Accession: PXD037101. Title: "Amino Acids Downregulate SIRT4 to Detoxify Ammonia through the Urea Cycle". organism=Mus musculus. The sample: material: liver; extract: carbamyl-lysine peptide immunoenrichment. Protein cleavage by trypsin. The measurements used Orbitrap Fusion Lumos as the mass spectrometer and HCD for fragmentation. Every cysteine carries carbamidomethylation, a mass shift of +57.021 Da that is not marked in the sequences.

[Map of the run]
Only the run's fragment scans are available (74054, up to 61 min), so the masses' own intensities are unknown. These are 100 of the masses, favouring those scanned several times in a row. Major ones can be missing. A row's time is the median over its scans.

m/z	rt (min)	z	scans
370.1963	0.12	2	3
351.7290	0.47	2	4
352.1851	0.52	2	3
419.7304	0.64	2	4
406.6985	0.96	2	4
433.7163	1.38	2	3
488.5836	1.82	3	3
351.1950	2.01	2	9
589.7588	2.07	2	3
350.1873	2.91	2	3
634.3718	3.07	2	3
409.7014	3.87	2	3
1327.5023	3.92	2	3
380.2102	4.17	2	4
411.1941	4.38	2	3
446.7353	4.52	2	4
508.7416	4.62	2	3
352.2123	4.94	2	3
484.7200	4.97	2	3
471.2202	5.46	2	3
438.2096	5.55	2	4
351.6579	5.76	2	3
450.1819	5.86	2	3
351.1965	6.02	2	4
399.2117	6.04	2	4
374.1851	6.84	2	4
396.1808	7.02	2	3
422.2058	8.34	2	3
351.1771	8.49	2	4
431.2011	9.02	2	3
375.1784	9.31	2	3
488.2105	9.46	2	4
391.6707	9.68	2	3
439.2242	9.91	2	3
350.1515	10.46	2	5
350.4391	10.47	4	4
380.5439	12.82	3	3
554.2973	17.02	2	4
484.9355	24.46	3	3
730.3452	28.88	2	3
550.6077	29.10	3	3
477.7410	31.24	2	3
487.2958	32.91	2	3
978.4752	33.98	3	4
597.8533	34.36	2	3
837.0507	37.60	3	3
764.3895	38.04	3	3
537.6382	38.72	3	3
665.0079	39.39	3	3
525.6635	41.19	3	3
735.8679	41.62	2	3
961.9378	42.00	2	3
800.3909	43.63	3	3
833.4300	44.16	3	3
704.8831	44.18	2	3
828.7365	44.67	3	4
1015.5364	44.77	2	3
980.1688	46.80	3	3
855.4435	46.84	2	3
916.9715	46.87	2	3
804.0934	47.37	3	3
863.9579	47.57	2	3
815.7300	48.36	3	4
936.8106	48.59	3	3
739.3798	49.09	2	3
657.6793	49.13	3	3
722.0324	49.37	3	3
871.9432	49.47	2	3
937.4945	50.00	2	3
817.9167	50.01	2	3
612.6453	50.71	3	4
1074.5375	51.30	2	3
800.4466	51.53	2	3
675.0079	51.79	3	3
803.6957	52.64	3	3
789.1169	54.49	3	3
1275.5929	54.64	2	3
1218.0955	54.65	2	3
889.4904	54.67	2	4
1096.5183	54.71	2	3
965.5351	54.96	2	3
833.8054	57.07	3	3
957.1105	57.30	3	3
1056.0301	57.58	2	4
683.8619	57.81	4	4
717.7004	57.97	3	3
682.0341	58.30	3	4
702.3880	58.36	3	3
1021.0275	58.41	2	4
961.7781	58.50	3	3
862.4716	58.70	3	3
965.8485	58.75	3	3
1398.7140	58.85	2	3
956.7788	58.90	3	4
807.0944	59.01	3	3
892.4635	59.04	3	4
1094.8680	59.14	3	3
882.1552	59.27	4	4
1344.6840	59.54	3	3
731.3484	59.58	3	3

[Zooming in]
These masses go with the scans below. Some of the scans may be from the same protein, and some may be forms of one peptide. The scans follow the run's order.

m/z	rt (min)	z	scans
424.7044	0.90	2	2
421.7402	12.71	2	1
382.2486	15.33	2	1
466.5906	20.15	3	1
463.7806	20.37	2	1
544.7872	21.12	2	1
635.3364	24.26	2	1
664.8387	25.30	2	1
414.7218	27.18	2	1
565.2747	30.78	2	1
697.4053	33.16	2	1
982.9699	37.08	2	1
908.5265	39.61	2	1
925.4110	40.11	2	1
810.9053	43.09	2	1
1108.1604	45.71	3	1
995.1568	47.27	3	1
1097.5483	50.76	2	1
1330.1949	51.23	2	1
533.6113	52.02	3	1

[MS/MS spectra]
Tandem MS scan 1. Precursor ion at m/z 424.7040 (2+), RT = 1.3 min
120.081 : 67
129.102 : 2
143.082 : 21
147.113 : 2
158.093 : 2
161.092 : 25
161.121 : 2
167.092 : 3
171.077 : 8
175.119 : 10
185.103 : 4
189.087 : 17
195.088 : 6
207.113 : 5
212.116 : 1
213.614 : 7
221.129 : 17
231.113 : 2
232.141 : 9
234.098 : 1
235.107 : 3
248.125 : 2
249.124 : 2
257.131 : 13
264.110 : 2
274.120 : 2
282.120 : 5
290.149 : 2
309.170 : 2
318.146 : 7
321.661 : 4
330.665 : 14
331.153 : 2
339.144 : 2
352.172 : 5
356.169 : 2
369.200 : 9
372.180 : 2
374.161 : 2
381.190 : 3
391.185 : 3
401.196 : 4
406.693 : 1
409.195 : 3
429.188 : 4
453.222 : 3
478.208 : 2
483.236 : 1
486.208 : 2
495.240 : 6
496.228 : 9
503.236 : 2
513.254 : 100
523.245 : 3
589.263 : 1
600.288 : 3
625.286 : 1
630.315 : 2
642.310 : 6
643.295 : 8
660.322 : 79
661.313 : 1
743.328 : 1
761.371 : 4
Likeliest peptide: STFSGHGR - 99%
Fragment matches: 175.12: y(1), 232.14: y(2), 369.20: y(3), 213.61: y(4)^2+, 513.25: y(5), 257.13: y(5)^2+, 660.32: y(6), 330.67: y(6)^2+, 761.37: y(7), 381.19: y(7)^2+, 189.09: b(2), 158.09: y(1)-NH3, 352.17: y(3)-NH3, 409.20: y(4)-NH3, 495.24: y(5)-H2O, 496.23: y(5)-NH3, 248.13: y(5)-H2O^2+, 642.31: y(6)-H2O, 643.30: y(6)-NH3, 321.66: y(6)-H2O^2+, 372.18: y(7)-H2O^2+, 171.08: b(2)-H2O, 318.15: b(3)-H2O, 161.09: a(2), 167.09: int GH-CO, 195.09: int GH, 207.11: int FS-CO, 221.13: int TF-CO, 231.11: int TF-H2O, 235.11: int FS, 249.12: int TF, 264.11: int SGH-H2O, 282.12: int SGH, 339.14: int SGHG, 429.19: int FSGH, 120.08: F immonium

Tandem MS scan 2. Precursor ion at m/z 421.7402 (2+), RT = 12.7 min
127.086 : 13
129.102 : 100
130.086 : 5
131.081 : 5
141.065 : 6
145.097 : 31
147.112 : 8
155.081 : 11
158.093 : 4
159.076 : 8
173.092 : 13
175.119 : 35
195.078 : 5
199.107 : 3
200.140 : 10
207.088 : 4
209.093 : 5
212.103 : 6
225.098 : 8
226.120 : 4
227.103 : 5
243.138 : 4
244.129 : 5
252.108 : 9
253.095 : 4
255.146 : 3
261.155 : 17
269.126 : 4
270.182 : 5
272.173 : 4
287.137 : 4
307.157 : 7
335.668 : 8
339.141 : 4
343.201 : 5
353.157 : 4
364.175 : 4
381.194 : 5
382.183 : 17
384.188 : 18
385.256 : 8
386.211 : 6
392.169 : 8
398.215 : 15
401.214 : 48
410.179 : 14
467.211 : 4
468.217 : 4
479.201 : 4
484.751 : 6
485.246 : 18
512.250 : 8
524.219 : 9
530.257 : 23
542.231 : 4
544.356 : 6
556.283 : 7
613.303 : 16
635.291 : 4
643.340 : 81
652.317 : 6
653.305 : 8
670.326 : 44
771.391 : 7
Likeliest peptide: AKLEPER - 60%
Fragment matches: 175.12: y(1), 401.21: y(3), 530.26: y(4), 643.34: y(5), 200.14: b(2), 158.09: y(1)-NH3, 287.14: y(2)-NH3, 384.19: y(3)-NH3, 512.25: y(4)-H2O, 261.16: b(5)-H2O^2+

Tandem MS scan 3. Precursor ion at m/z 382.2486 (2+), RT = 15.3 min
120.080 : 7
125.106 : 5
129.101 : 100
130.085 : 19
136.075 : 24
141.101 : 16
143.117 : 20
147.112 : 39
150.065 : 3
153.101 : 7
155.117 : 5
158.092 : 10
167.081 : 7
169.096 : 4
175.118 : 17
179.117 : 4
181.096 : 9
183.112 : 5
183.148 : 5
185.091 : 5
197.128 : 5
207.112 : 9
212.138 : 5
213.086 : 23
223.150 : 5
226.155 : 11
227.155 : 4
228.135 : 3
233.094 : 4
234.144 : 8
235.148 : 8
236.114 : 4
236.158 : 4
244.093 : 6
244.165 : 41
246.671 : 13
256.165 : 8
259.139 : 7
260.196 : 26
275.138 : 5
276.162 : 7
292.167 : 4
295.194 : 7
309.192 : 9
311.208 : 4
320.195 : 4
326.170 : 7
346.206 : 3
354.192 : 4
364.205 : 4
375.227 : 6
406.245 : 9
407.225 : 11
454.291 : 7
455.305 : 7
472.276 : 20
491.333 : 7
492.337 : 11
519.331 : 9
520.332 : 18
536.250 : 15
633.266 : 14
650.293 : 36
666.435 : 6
Likeliest peptide: no peptide assigned

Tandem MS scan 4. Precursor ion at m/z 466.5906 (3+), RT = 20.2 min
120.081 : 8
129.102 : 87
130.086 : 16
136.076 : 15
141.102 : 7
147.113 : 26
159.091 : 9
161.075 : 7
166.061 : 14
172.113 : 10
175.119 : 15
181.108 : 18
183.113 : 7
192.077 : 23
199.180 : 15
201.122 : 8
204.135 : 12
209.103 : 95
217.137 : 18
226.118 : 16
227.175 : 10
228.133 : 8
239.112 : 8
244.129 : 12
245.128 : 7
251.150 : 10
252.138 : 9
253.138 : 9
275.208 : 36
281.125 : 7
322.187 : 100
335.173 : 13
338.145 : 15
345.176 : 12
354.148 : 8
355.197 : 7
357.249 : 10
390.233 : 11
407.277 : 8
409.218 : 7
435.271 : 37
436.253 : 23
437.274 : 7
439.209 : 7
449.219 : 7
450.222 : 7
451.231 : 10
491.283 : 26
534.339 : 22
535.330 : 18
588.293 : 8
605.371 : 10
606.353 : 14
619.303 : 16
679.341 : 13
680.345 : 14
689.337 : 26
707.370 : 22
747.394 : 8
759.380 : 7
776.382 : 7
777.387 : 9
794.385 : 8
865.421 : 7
Likeliest peptide: AHLIVANGMTDKK - 99%
Fragment matches: 147.11: y(1), 275.21: y(2), 390.23: y(3), 491.28: y(4), 679.34: y(6), 209.10: b(2), 322.19: b(3), 435.27: b(4), 534.34: b(5), 605.37: b(6), 129.10: y(1)-H2O, 130.09: y(1)-NH3, 181.11: a(2), 407.28: a(4), 345.18: int TDK

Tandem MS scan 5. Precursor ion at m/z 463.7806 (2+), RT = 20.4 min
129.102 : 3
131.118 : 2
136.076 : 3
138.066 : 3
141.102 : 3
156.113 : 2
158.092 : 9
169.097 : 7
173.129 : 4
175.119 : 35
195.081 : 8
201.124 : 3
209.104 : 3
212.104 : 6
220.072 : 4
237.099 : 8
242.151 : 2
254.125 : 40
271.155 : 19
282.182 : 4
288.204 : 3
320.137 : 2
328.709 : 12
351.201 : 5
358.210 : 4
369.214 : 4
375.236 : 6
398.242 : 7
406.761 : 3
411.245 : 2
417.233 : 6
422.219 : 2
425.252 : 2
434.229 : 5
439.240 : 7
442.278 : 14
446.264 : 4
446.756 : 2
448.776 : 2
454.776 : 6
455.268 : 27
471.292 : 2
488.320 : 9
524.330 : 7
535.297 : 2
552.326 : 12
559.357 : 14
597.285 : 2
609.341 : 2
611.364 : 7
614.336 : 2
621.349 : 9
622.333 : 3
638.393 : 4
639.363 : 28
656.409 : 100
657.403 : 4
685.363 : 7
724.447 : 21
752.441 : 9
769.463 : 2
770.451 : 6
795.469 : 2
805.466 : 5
Likeliest peptide: NRPALSLR - 99%
Fragment matches: 175.12: y(1), 288.20: y(2), 375.24: y(3), 488.32: y(4), 559.36: y(5), 656.41: y(6), 328.71: y(6)^2+, 406.76: y(7)^2+, 271.16: b(2), 439.24: b(4), 552.33: b(5), 639.36: b(6), 752.44: b(7), 158.09: y(1)-NH3, 358.21: y(3)-NH3, 471.29: y(4)-NH3, 638.39: y(6)-H2O, 398.24: y(7)-NH3^2+, 254.13: b(2)-NH3, 422.22: b(4)-NH3, 535.30: b(5)-NH3, 621.35: b(6)-H2O, 622.33: b(6)-NH3, 411.25: a(4), 524.33: a(5), 611.36: a(6), 724.45: a(7), 454.78: precursor-H2O^2+, 455.27: precursor-NH3^2+, 141.10: int PA-CO, 169.10: int PA, 173.13: int LS-CO, 201.12: int LS, 282.18: int PAL, 369.21: int PALS

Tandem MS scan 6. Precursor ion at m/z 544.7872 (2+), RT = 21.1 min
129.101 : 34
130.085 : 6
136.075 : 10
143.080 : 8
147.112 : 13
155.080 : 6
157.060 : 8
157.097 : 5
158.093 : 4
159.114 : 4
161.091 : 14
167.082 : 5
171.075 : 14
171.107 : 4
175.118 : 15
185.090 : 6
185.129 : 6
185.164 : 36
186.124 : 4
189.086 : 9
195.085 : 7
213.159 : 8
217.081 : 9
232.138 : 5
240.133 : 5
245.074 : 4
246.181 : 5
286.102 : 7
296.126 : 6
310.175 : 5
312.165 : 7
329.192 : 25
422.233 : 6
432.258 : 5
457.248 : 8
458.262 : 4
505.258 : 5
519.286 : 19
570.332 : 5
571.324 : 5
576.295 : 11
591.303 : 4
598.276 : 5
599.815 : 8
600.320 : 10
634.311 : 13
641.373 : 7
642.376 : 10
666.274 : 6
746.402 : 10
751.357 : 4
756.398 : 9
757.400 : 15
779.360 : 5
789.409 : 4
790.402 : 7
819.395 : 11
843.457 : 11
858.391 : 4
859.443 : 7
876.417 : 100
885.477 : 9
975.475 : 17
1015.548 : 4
Likeliest peptide: IVGGQDSSLGR - 99%
Fragment matches: 175.12: y(1), 232.14: y(2), 432.26: y(4), 519.29: y(5), 634.31: y(6), 819.40: y(8), 876.42: y(9), 975.48: y(10), 213.16: b(2), 158.09: y(1)-NH3, 858.39: y(9)-H2O, 185.16: a(2)

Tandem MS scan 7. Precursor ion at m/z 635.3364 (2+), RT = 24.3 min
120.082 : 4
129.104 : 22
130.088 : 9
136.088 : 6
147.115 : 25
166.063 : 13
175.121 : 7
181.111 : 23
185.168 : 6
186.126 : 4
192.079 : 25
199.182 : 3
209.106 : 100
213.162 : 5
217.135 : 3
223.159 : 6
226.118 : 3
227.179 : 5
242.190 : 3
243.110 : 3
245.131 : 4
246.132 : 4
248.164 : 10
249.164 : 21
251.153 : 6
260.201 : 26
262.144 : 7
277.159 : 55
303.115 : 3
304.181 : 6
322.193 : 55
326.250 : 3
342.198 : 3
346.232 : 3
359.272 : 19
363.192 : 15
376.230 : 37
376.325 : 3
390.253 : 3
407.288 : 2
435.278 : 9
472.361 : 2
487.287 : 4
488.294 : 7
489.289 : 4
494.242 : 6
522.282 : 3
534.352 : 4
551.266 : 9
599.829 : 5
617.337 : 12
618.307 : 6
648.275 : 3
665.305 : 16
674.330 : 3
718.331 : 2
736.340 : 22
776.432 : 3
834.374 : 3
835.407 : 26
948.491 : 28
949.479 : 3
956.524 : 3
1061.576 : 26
Against scan 4, the neutral mass is about 128.09 Da lighter. Shared peaks include that scan's b(2), b(3), b(4), b(5) and y(1). Shifted by that mass: that scan's y(3) to 262.14 (y(2) here), y(4) to 363.19 (y(3) here).
Likeliest peptide: AHLIVANGMTDK - 99%
Fragment matches: 147.12: y(1), 262.14: y(2), 363.19: y(3), 494.24: y(4), 551.27: y(5), 665.31: y(6), 736.34: y(7), 835.41: y(8), 948.49: y(9), 1061.58: y(10), 599.83: y(11)^2+, 209.11: b(2), 322.19: b(3), 435.28: b(4), 534.35: b(5), 129.10: y(1)-H2O, 130.09: y(1)-NH3, 648.28: y(6)-NH3, 718.33: y(7)-H2O, 522.28: y(10)-H2O^2+, 304.18: b(3)-H2O, 181.11: a(2), 185.17: int IV-CO, 199.18: int LI-CO, 213.16: int IV, 223.16: int HL-CO, 227.18: int LI, 243.11: int ANG, 251.15: int HL, 303.12: int NGM, 326.25: int LIV

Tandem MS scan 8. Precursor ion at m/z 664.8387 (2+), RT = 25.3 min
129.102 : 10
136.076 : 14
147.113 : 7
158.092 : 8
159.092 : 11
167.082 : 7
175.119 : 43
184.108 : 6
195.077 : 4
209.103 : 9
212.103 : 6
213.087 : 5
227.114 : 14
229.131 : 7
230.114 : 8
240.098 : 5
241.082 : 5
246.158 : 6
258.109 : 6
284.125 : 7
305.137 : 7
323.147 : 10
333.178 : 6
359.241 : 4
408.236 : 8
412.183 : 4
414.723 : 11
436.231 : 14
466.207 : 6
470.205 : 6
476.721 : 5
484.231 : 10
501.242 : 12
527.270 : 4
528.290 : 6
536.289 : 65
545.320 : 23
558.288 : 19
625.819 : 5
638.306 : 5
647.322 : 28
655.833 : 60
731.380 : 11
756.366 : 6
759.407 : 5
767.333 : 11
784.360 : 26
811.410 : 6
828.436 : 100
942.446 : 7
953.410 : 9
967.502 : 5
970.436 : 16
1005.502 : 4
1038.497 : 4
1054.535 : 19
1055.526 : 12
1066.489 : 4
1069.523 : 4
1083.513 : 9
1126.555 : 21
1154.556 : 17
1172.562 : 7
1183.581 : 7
Likeliest peptide: QESRPGEWLAR - 99%
Fragment matches: 175.12: y(1), 246.16: y(2), 359.24: y(3), 545.32: y(4), 731.38: y(6), 828.44: y(7), 414.72: y(7)^2+, 536.29: y(9)^2+, 258.11: b(2), 501.24: b(4), 784.36: b(7), 970.44: b(8), 1083.51: b(9), 1154.56: b(10), 158.09: y(1)-NH3, 229.13: y(2)-NH3, 528.29: y(4)-NH3, 811.41: y(7)-NH3, 967.50: y(8)-NH3, 1054.54: y(9)-NH3, 1183.58: y(10)-NH3, 240.10: b(2)-H2O, 241.08: b(2)-NH3, 767.33: b(7)-NH3, 953.41: b(8)-NH3, 476.72: b(8)-H2O^2+, 1066.49: b(9)-NH3, 230.11: a(2), 756.37: a(7), 942.45: a(8), 1055.53: a(9), 655.83: precursor-H2O^2+, 284.13: int PGE, 470.21: int PGEW, 159.09: W immonium

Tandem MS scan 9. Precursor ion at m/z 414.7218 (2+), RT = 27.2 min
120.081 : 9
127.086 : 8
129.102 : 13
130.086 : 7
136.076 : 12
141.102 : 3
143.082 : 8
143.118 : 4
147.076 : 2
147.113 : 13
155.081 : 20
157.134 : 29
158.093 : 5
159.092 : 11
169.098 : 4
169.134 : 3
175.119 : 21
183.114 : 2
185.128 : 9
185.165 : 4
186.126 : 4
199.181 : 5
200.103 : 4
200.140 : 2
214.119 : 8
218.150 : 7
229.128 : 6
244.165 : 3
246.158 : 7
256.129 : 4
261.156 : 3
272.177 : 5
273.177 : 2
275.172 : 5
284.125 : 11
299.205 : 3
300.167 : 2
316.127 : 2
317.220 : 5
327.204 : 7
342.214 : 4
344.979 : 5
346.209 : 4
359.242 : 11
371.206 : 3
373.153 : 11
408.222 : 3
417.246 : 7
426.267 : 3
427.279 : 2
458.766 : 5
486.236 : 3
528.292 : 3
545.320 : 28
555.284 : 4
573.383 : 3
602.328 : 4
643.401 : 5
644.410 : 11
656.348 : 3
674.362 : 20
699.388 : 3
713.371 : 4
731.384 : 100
Against scan 8, the neutral mass is about 500.23 Da lighter. The peaks in common include scan 8's y(1), y(2), y(3), y(4) and y(6). Shifted by that mass: scan 8's b(7) to 284.13 (b(3) here).
Likeliest peptide: PGEWLAR - 99%
Fragment matches: 175.12: y(1), 246.16: y(2), 359.24: y(3), 545.32: y(4), 674.36: y(5), 731.38: y(6), 155.08: b(2), 284.13: b(3), 158.09: y(1)-NH3, 229.13: y(2)-NH3, 342.21: y(3)-NH3, 528.29: y(4)-NH3, 656.35: y(5)-H2O, 713.37: y(6)-H2O, 127.09: a(2), 256.13: a(3), 157.13: int LA-CO, 185.13: int LA, 316.13: int EW, 371.21: int WLA, 373.15: int GEW, 486.24: int GEWL, 159.09: W immonium

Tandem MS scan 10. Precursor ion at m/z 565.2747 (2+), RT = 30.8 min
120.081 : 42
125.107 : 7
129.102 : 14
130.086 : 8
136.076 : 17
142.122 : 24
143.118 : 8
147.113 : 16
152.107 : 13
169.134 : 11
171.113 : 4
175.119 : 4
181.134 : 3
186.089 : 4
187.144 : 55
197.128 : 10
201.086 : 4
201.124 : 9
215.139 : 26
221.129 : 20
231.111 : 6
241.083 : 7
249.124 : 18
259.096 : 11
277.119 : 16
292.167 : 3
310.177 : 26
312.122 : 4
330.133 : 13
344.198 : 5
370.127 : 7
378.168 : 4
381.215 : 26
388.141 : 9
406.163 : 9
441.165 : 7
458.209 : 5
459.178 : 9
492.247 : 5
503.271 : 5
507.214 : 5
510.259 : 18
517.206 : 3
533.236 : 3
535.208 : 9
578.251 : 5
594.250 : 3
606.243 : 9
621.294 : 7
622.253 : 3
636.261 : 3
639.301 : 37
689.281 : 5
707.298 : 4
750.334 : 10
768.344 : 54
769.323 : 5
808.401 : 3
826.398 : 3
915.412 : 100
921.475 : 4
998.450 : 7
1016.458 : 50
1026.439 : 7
Likeliest peptide: LTFEEEAYK - 99%
Fragment matches: 147.11: y(1), 310.18: y(2), 381.22: y(3), 510.26: y(4), 639.30: y(5), 768.34: y(6), 915.41: y(7), 458.21: y(7)^2+, 1016.46: y(8), 215.14: b(2), 129.10: y(1)-H2O, 130.09: y(1)-NH3, 292.17: y(2)-H2O, 492.25: y(4)-H2O, 621.29: y(5)-H2O, 750.33: y(6)-H2O, 998.45: y(8)-H2O, 197.13: b(2)-H2O, 344.20: b(3)-H2O, 187.14: a(2), 201.09: int EA, 221.13: int TF-CO, 249.12: int TF, 277.12: int FE, 312.12: int EEA-H2O, 330.13: int EEA, 378.17: int TFE, 406.16: int FEE, 507.21: int TFEE, 535.21: int FEEE, 120.08: F immonium, 136.08: Y immonium

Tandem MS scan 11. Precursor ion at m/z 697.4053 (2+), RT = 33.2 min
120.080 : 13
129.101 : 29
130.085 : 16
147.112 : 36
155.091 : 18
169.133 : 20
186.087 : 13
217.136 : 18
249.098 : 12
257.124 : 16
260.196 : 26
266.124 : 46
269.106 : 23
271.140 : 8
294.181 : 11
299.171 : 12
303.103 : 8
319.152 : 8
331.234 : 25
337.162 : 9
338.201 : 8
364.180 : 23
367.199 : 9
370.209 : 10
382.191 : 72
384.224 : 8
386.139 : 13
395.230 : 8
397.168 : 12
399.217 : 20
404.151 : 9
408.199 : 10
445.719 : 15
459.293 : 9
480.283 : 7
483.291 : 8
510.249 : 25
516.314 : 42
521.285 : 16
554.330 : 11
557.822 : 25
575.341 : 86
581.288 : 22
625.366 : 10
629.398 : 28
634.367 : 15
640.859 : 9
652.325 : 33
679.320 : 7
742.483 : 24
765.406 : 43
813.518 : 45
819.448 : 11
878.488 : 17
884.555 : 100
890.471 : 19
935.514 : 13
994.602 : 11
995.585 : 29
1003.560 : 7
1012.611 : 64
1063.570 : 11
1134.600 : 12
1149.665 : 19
Likeliest peptide: LMHQAALLGQALK - 99%
Fragment matches: 147.11: y(1), 260.20: y(2), 331.23: y(3), 459.29: y(4), 516.31: y(5), 629.40: y(6), 742.48: y(7), 813.52: y(8), 884.56: y(9), 1012.61: y(10), 1149.67: y(11), 575.34: y(11)^2+, 640.86: y(12)^2+, 382.19: b(3), 510.25: b(4), 581.29: b(5), 652.33: b(6), 765.41: b(7), 878.49: b(8), 935.51: b(9), 1063.57: b(10), 1134.60: b(11), 129.10: y(1)-H2O, 130.09: y(1)-NH3, 995.59: y(10)-NH3, 364.18: b(3)-H2O, 217.14: a(2), 186.09: int GQ, 257.12: int GQA, 266.12: int HQ, 269.11: int MH, 271.14: int QAA, 299.17: int LGQ, 337.16: int HQA, 370.21: int LGQA, 384.22: int QAAL, 397.17: int MHQ, 408.20: int HQAA

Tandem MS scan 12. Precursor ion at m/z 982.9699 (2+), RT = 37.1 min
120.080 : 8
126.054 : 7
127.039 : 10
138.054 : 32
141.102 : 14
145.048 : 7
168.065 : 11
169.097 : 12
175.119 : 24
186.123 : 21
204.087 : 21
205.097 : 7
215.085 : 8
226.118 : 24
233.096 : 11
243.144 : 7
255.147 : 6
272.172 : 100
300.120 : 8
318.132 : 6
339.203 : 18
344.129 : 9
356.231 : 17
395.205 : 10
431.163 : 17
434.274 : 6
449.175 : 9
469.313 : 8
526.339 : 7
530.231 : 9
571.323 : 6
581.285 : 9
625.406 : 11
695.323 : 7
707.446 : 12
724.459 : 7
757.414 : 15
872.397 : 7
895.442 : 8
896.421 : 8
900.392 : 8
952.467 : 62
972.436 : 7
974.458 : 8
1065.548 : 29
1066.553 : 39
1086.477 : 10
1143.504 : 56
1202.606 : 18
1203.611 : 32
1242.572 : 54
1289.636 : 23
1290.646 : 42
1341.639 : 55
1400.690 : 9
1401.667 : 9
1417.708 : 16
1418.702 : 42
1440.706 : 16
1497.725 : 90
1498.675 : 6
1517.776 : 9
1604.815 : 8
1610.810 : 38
Likeliest peptide: MTESVQSHIGSLNWGYR - 99%
Fragment matches: 175.12: y(1), 395.21: y(3), 581.29: y(4), 695.32: y(5), 895.44: y(7), 952.47: y(8), 1065.55: y(9), 1202.61: y(10), 1289.64: y(11), 1417.71: y(12), 233.10: b(2), 449.18: b(4), 900.39: b(8), 1400.69: y(12)-NH3, 215.09: b(2)-H2O, 344.13: b(3)-H2O, 431.16: b(4)-H2O, 530.23: b(5)-H2O, 205.10: a(2), 872.40: a(8), 974.46: precursor-NH3^2+, 300.12: int TES-H2O, 318.13: int TES

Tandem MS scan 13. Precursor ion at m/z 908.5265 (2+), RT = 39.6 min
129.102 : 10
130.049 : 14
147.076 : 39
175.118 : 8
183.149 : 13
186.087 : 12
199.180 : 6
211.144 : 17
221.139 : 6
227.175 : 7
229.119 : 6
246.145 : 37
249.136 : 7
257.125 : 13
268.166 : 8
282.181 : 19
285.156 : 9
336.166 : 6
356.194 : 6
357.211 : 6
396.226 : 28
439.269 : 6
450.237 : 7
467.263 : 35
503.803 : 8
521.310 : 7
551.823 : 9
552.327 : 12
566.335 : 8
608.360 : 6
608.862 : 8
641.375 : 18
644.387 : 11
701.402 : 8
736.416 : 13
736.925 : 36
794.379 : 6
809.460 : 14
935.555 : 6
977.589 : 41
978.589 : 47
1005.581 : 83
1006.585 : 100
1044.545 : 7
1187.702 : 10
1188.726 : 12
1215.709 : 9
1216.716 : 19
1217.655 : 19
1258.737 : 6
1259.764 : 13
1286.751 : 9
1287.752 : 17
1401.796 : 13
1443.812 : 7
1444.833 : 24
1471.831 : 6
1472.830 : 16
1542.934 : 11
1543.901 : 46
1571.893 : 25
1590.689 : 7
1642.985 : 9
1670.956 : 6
Likeliest peptide: ATLAQRPAPVPLANAVVQ - 99%
Fragment matches: 147.08: y(1), 246.15: y(2), 357.21: b(4), 641.38: b(6), 809.46: b(8), 1005.58: b(10), 551.82: b(11)^2+, 1215.71: b(12), 608.36: b(12)^2+, 1286.75: b(13), 1471.83: b(15), 736.42: b(15)^2+, 130.05: y(1)-NH3, 229.12: y(2)-NH3, 268.17: b(3)-H2O, 467.26: b(5)-H2O, 977.59: a(10), 257.13: int ANA, 282.18: int PLA, 285.16: int NAV, 356.19: int ANAV, 396.23: int PLAN, 552.33: b(11)^2+ isotope, 608.86: b(12)^2+ isotope, 978.59: a(10) isotope, 1006.59: b(10) isotope

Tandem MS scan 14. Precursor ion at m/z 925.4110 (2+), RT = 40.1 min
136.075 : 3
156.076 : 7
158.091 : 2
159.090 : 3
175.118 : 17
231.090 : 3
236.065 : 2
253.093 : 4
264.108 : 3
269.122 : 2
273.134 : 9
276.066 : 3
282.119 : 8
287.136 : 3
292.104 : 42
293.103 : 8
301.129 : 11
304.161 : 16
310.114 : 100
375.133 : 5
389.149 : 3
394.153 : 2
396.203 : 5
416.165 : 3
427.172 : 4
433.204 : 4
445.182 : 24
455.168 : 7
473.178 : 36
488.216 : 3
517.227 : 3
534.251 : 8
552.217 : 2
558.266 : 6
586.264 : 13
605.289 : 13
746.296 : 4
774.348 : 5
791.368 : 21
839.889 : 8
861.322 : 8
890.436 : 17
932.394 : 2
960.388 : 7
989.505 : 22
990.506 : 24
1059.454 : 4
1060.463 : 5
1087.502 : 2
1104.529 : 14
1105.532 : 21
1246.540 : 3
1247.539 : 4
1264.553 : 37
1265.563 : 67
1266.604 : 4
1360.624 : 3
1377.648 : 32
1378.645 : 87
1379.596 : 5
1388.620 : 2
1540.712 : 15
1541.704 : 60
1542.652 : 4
Likeliest peptide: GDHYLCDVVWATEER - 99%
Fragment matches: 175.12: y(1), 304.16: y(2), 433.20: y(3), 534.25: y(4), 605.29: y(5), 791.37: y(6), 890.44: y(7), 989.51: y(8), 1104.53: y(9), 1264.55: y(10), 1377.65: y(11), 1540.71: y(12), 310.11: b(3), 473.18: b(4), 586.26: b(5), 746.30: b(6), 861.32: b(7), 960.39: b(8), 1059.45: b(9), 158.09: y(1)-NH3, 287.14: y(2)-NH3, 517.23: y(4)-NH3, 774.35: y(6)-NH3, 1087.50: y(9)-NH3, 1246.54: y(10)-H2O, 1247.54: y(10)-NH3, 1360.62: y(11)-NH3, 292.10: b(3)-H2O, 455.17: b(4)-H2O, 282.12: a(3), 445.18: a(4), 558.27: a(5), 932.39: a(8), 253.09: int DH, 273.13: int HY-CO, 276.07: int CD, 301.13: int HY, 375.13: int CDV, 389.15: int LCD, 488.22: int LCDV, 136.08: Y immonium, 159.09: W immonium, 990.51: y(8) isotope

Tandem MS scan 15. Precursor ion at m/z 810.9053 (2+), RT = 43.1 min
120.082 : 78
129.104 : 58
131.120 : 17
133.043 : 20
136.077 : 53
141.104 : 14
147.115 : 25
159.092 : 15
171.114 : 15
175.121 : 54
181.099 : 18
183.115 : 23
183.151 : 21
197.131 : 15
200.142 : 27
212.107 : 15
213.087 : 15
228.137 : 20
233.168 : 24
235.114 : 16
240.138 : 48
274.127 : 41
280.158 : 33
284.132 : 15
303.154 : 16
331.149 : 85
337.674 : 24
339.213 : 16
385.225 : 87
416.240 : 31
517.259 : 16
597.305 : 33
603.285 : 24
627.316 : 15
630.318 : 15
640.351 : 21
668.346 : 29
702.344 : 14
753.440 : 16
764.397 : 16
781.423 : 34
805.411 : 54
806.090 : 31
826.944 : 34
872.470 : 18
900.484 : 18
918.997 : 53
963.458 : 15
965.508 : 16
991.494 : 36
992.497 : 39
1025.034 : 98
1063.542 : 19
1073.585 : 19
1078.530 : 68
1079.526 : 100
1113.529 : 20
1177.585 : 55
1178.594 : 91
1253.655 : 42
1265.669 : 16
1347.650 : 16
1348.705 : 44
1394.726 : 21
Likeliest peptide: LCGIVSWGTGCALAR - 99%
Fragment matches: 175.12: y(1), 805.41: y(8), 991.49: y(9), 1078.53: y(10), 1177.59: y(11), 274.13: b(2), 331.15: b(3), 630.32: y(6)-NH3, 303.15: a(3), 159.09: W immonium, 992.50: y(9) isotope

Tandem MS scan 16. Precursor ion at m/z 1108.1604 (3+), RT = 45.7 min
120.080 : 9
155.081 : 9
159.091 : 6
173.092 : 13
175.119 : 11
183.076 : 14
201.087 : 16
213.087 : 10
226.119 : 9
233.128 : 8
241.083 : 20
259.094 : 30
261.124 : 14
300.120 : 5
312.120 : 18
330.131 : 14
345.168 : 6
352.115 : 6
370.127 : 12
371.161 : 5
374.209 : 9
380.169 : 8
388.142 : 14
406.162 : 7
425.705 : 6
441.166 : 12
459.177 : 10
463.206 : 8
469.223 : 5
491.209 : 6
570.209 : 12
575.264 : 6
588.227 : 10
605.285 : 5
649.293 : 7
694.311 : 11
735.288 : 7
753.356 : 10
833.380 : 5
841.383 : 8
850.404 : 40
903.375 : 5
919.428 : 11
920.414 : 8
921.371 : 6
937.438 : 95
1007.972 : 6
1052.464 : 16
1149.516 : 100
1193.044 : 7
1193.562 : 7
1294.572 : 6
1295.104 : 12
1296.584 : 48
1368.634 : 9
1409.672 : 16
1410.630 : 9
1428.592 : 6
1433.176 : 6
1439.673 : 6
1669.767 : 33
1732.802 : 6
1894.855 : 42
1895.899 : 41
Likeliest peptide: EAEEEFWQNQHPQPYIFPDSPGGTSFER - 99%
Fragment matches: 175.12: y(1), 226.12: y(3)^2+, 753.36: y(7), 850.40: y(8), 425.71: y(8)^2+, 937.44: y(9), 469.22: y(9)^2+, 1052.46: y(10), 1149.52: y(11), 575.26: y(11)^2+, 1296.58: y(12), 1409.67: y(13), 1669.77: y(15), 201.09: b(2), 330.13: b(3), 459.18: b(4), 735.29: b(6), 921.37: b(7), 1428.59: b(11), 261.12: y(4)-NH3^2+, 833.38: y(8)-NH3, 919.43: y(9)-H2O, 920.41: y(9)-NH3, 1007.97: y(18)-NH3^2+, 1193.04: y(21)-NH3^2+, 183.08: b(2)-H2O, 312.12: b(3)-H2O, 441.17: b(4)-H2O, 570.21: b(5)-H2O, 173.09: a(2), 155.08: int PG, 213.09: int PD, 241.08: int EE-H2O, 259.09: int EE, 300.12: int PDS, 374.21: int PYI, 380.17: int NQH, 406.16: int EEF, 120.08: F immonium, 159.09: W immonium

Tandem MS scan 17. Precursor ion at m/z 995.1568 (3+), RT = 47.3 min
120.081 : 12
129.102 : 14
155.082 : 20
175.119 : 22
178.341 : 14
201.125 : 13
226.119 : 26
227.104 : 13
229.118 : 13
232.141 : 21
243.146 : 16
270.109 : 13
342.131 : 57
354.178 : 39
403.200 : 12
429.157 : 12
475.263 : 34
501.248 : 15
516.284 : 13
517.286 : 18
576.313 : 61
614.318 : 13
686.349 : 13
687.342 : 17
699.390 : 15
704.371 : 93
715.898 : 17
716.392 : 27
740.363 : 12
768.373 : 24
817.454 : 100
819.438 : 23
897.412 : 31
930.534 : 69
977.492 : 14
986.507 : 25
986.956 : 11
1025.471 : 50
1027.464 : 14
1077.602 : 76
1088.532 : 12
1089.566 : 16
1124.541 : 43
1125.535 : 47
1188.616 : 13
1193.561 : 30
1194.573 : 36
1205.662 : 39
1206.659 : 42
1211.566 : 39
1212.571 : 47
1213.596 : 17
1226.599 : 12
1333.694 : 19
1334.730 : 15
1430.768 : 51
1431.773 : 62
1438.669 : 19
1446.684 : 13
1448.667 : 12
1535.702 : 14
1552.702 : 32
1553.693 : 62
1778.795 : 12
Likeliest peptide: GLTMLDHEQVSPEDPGAQ(+0.98)FLIQTGSVGR - 40%; alternatively GLTMLDHEQVSPEDPGAQFLIQTGSVGR isolated at M+1 - 25%
Either deamidation, or the instrument picked a heavier isotope.
Fragment matches (first sequence): 175.12: y(1), 232.14: y(2), 475.26: y(5), 576.31: y(6), 704.37: y(7), 817.45: y(8), 930.53: y(9), 1077.60: y(10), 1206.66: y(11), 1334.73: y(13), 1431.77: y(14), 716.39: y(14)^2+, 403.20: b(4), 516.28: b(5), 768.37: b(7), 897.41: b(8), 1025.47: b(9), 1124.54: b(10), 1211.57: b(11), 1552.70: b(14), 1027.46: b(19)^2+, 686.35: y(7)-H2O, 687.34: y(7)-NH3, 1188.62: y(11)-H2O, 1193.56: b(11)-H2O, 155.08: int PG, 201.13: int LD-CO, 226.12: int PGA, 227.10: int PE, 229.12: int LD, 270.11: int DPG, 342.13: int PED, 120.08: F immonium, 1125.54: b(10) isotope, 1194.57: b(11)-H2O isotope, 1212.57: b(11) isotope

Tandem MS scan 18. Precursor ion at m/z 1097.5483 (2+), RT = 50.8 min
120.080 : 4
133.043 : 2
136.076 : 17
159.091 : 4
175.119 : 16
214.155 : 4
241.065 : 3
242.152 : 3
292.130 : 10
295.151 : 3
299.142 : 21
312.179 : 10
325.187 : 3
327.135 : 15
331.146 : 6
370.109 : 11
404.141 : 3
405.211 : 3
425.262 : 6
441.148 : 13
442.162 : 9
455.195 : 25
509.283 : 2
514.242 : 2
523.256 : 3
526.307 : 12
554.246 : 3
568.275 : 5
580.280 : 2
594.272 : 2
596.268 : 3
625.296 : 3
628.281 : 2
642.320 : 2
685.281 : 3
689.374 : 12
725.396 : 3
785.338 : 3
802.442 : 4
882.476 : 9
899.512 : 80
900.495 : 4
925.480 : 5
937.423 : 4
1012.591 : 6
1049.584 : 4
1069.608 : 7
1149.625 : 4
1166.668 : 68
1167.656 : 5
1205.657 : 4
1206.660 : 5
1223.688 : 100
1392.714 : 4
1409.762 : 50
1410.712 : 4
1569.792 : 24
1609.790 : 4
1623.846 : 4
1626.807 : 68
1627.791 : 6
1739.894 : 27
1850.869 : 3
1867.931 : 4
Likeliest peptide: YYQLGCWGPGLPLYTLHR - 99%
Fragment matches: 175.12: y(1), 312.18: y(2), 425.26: y(3), 526.31: y(4), 689.37: y(5), 802.44: y(6), 899.51: y(7), 1012.59: y(8), 1069.61: y(9), 1166.67: y(10), 1223.69: y(11), 1409.76: y(12), 1569.79: y(13), 1626.81: y(14), 1739.89: y(15), 1867.93: y(16), 327.14: b(2), 455.20: b(3), 568.28: b(4), 625.30: b(5), 785.34: b(6), 295.15: y(2)-NH3, 509.28: y(4)-NH3, 882.48: y(7)-NH3, 1149.63: y(10)-NH3, 1205.66: y(11)-H2O, 1206.66: y(11)-NH3, 1609.79: y(14)-NH3, 925.48: y(16)-H2O^2+, 299.14: a(2), 292.13: int YQ, 325.19: int GPGL, 405.21: int YQL, 725.40: int PLYTLH, 133.04: C(cam) immonium, 136.08: Y immonium, 159.09: W immonium

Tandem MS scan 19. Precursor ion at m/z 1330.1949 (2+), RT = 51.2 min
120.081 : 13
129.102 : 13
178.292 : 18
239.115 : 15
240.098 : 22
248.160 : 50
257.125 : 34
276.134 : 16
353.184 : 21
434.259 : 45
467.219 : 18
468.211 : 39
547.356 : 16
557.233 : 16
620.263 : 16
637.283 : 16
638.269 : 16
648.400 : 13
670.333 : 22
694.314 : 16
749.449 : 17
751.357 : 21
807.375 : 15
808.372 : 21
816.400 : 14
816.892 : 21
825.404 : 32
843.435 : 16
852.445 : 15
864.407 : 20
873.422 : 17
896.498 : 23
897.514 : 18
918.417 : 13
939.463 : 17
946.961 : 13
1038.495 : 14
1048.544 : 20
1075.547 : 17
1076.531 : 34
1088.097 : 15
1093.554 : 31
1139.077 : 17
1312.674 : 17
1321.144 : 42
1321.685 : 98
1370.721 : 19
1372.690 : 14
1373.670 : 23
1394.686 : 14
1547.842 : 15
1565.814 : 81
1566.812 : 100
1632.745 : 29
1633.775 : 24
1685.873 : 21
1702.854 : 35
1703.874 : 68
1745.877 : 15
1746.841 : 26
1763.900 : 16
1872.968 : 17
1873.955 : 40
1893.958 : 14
Likeliest peptide: QQLDSTIGIHPVCAEIFTTLSVTK isolated at M+1 - 99%
Fragment matches: 248.16: y(2), 434.26: y(4), 547.36: y(5), 648.40: y(6), 749.45: y(7), 896.50: y(8), 1565.81: y(14), 1702.85: y(15), 1872.97: y(17), 257.13: b(2), 843.44: b(8), 1093.55: b(10), 825.40: b(15)^2+, 129.10: y(1)-H2O, 1547.84: y(14)-H2O, 1685.87: y(15)-NH3, 239.12: b(2)-H2O, 240.10: b(2)-NH3, 353.18: b(3)-NH3, 467.22: b(4)-H2O, 468.21: b(4)-NH3, 939.46: b(9)-NH3, 1075.55: b(10)-H2O, 1076.53: b(10)-NH3, 1632.75: b(15)-NH3, 816.40: b(15)-H2O^2+, 816.89: b(15)-NH3^2+, 1745.88: b(16)-NH3, 873.42: b(16)-NH3^2+, 946.96: b(17)-NH3^2+, 557.23: int PVCAE, 120.08: F immonium, 1566.81: y(14) isotope

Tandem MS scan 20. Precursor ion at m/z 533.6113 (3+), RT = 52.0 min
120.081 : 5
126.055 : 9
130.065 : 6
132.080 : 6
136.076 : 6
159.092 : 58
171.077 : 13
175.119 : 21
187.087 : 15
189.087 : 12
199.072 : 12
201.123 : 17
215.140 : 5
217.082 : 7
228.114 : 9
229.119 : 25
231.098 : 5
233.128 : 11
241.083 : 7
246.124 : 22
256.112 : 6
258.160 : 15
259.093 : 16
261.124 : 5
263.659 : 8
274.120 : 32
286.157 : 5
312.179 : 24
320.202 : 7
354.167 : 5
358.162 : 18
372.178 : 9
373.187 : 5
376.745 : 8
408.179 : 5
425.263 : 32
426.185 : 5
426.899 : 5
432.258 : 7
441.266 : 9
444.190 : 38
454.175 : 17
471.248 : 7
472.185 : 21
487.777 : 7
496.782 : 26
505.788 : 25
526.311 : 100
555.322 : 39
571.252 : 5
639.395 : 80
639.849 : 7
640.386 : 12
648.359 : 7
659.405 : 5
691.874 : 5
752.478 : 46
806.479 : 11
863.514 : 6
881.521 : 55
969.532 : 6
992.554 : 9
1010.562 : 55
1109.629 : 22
Likeliest peptide: ESSWVEELLTLHR - 99%
Fragment matches: 175.12: y(1), 312.18: y(2), 425.26: y(3), 526.31: y(4), 263.66: y(4)^2+, 639.40: y(5), 320.20: y(5)^2+, 752.48: y(6), 376.75: y(6)^2+, 881.52: y(7), 441.27: y(7)^2+, 1010.56: y(8), 505.79: y(8)^2+, 1109.63: y(9), 555.32: y(9)^2+, 648.36: y(10)^2+, 691.87: y(11)^2+, 217.08: b(2), 863.51: y(7)-H2O, 432.26: y(7)-H2O^2+, 992.55: y(8)-H2O, 496.78: y(8)-H2O^2+, 639.85: y(10)-NH3^2+, 199.07: b(2)-H2O, 472.19: b(4)-H2O, 571.25: b(5)-H2O, 189.09: a(2), 201.12: int VE-CO, 215.14: int LT, 229.12: int VE, 231.10: int EE-CO, 241.08: int EE-H2O, 246.12: int SW-CO, 258.16: int WV-CO, 259.09: int EE, 274.12: int SW, 286.16: int WV, 354.17: int EEL-H2O, 358.16: int VEE, 372.18: int EEL, 373.19: int SWV, 471.25: int VEEL, 159.09: W immonium

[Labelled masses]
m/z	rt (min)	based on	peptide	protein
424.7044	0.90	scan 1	STFSGHGR	Gaa
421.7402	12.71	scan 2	AKLEPER (uncertain)	-
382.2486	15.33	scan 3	not assigned	-
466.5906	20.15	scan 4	AHLIVANGMTDKK	Elovl2
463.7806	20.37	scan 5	NRPALSLR	Elovl2
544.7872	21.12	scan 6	IVGGQDSSLGR	Hpn
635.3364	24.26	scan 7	AHLIVANGMTDK	Elovl2
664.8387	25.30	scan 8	QESRPGEWLAR	Htatip2
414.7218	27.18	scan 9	PGEWLAR	Htatip2
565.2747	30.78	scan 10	LTFEEEAYK	Htatip2
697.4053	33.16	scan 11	LMHQAALLGQALK	Txnrd1
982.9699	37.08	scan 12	MTESVQSHIGSLNWGYR	Txnrd1
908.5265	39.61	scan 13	ATLAQRPAPVPLANAVVQ	Myg1
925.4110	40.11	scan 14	GDHYLCDVVWATEER	Dpp4
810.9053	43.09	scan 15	LCGIVSWGTGCALAR	Hpn
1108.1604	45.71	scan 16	EAEEEFWQNQHPQPYIFPDSPGGTSFER	Ndufb9
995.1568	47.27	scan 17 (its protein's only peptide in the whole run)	GLTMLDHEQVSPEDPGAQ(+0.98)FLIQTGSVGR (only a guess)	Sae1, if the peptide is right (rests on one peptide)
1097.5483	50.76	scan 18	YYQLGCWGPGLPLYTLHR	Dpp4
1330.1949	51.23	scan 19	QQLDSTIGIHPVCAEIFTTLSVTK isolated at M+1	Txnrd1
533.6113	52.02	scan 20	ESSWVEELLTLHR	Enpp1

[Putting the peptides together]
- Scans 4, 5 and 7: 3 peptides of Very long chain fatty acid elongase 2 (Elovl2, Q9JLJ4). These scans cover residues 58-65 and 278-290 of its 292 residues.
- Scans 6 and 15: 2 peptides of Serine protease hepsin (Hpn, O35453). These scans cover residues 182-192 and 390-404 of its 436 residues.
- Scans 8, 9 and 10: 3 peptides of Protein HTATIP2 (Htatip2, Q9Z2G9). These scans cover residues 55-63 and 175-185 of its 242 residues.
- Scans 11, 12 and 19: 3 peptides of Thioredoxin reductase 1, cytoplasmic (Txnrd1, Q9JMH6). These scans cover residues 183-195, 215-231 and 577-600 of its 613 residues.
- Scans 14 and 18: 2 peptides of Dipeptidyl peptidase 4 (Dpp4, P28843). These scans cover residues 290-304 and 461-478 of its 760 residues.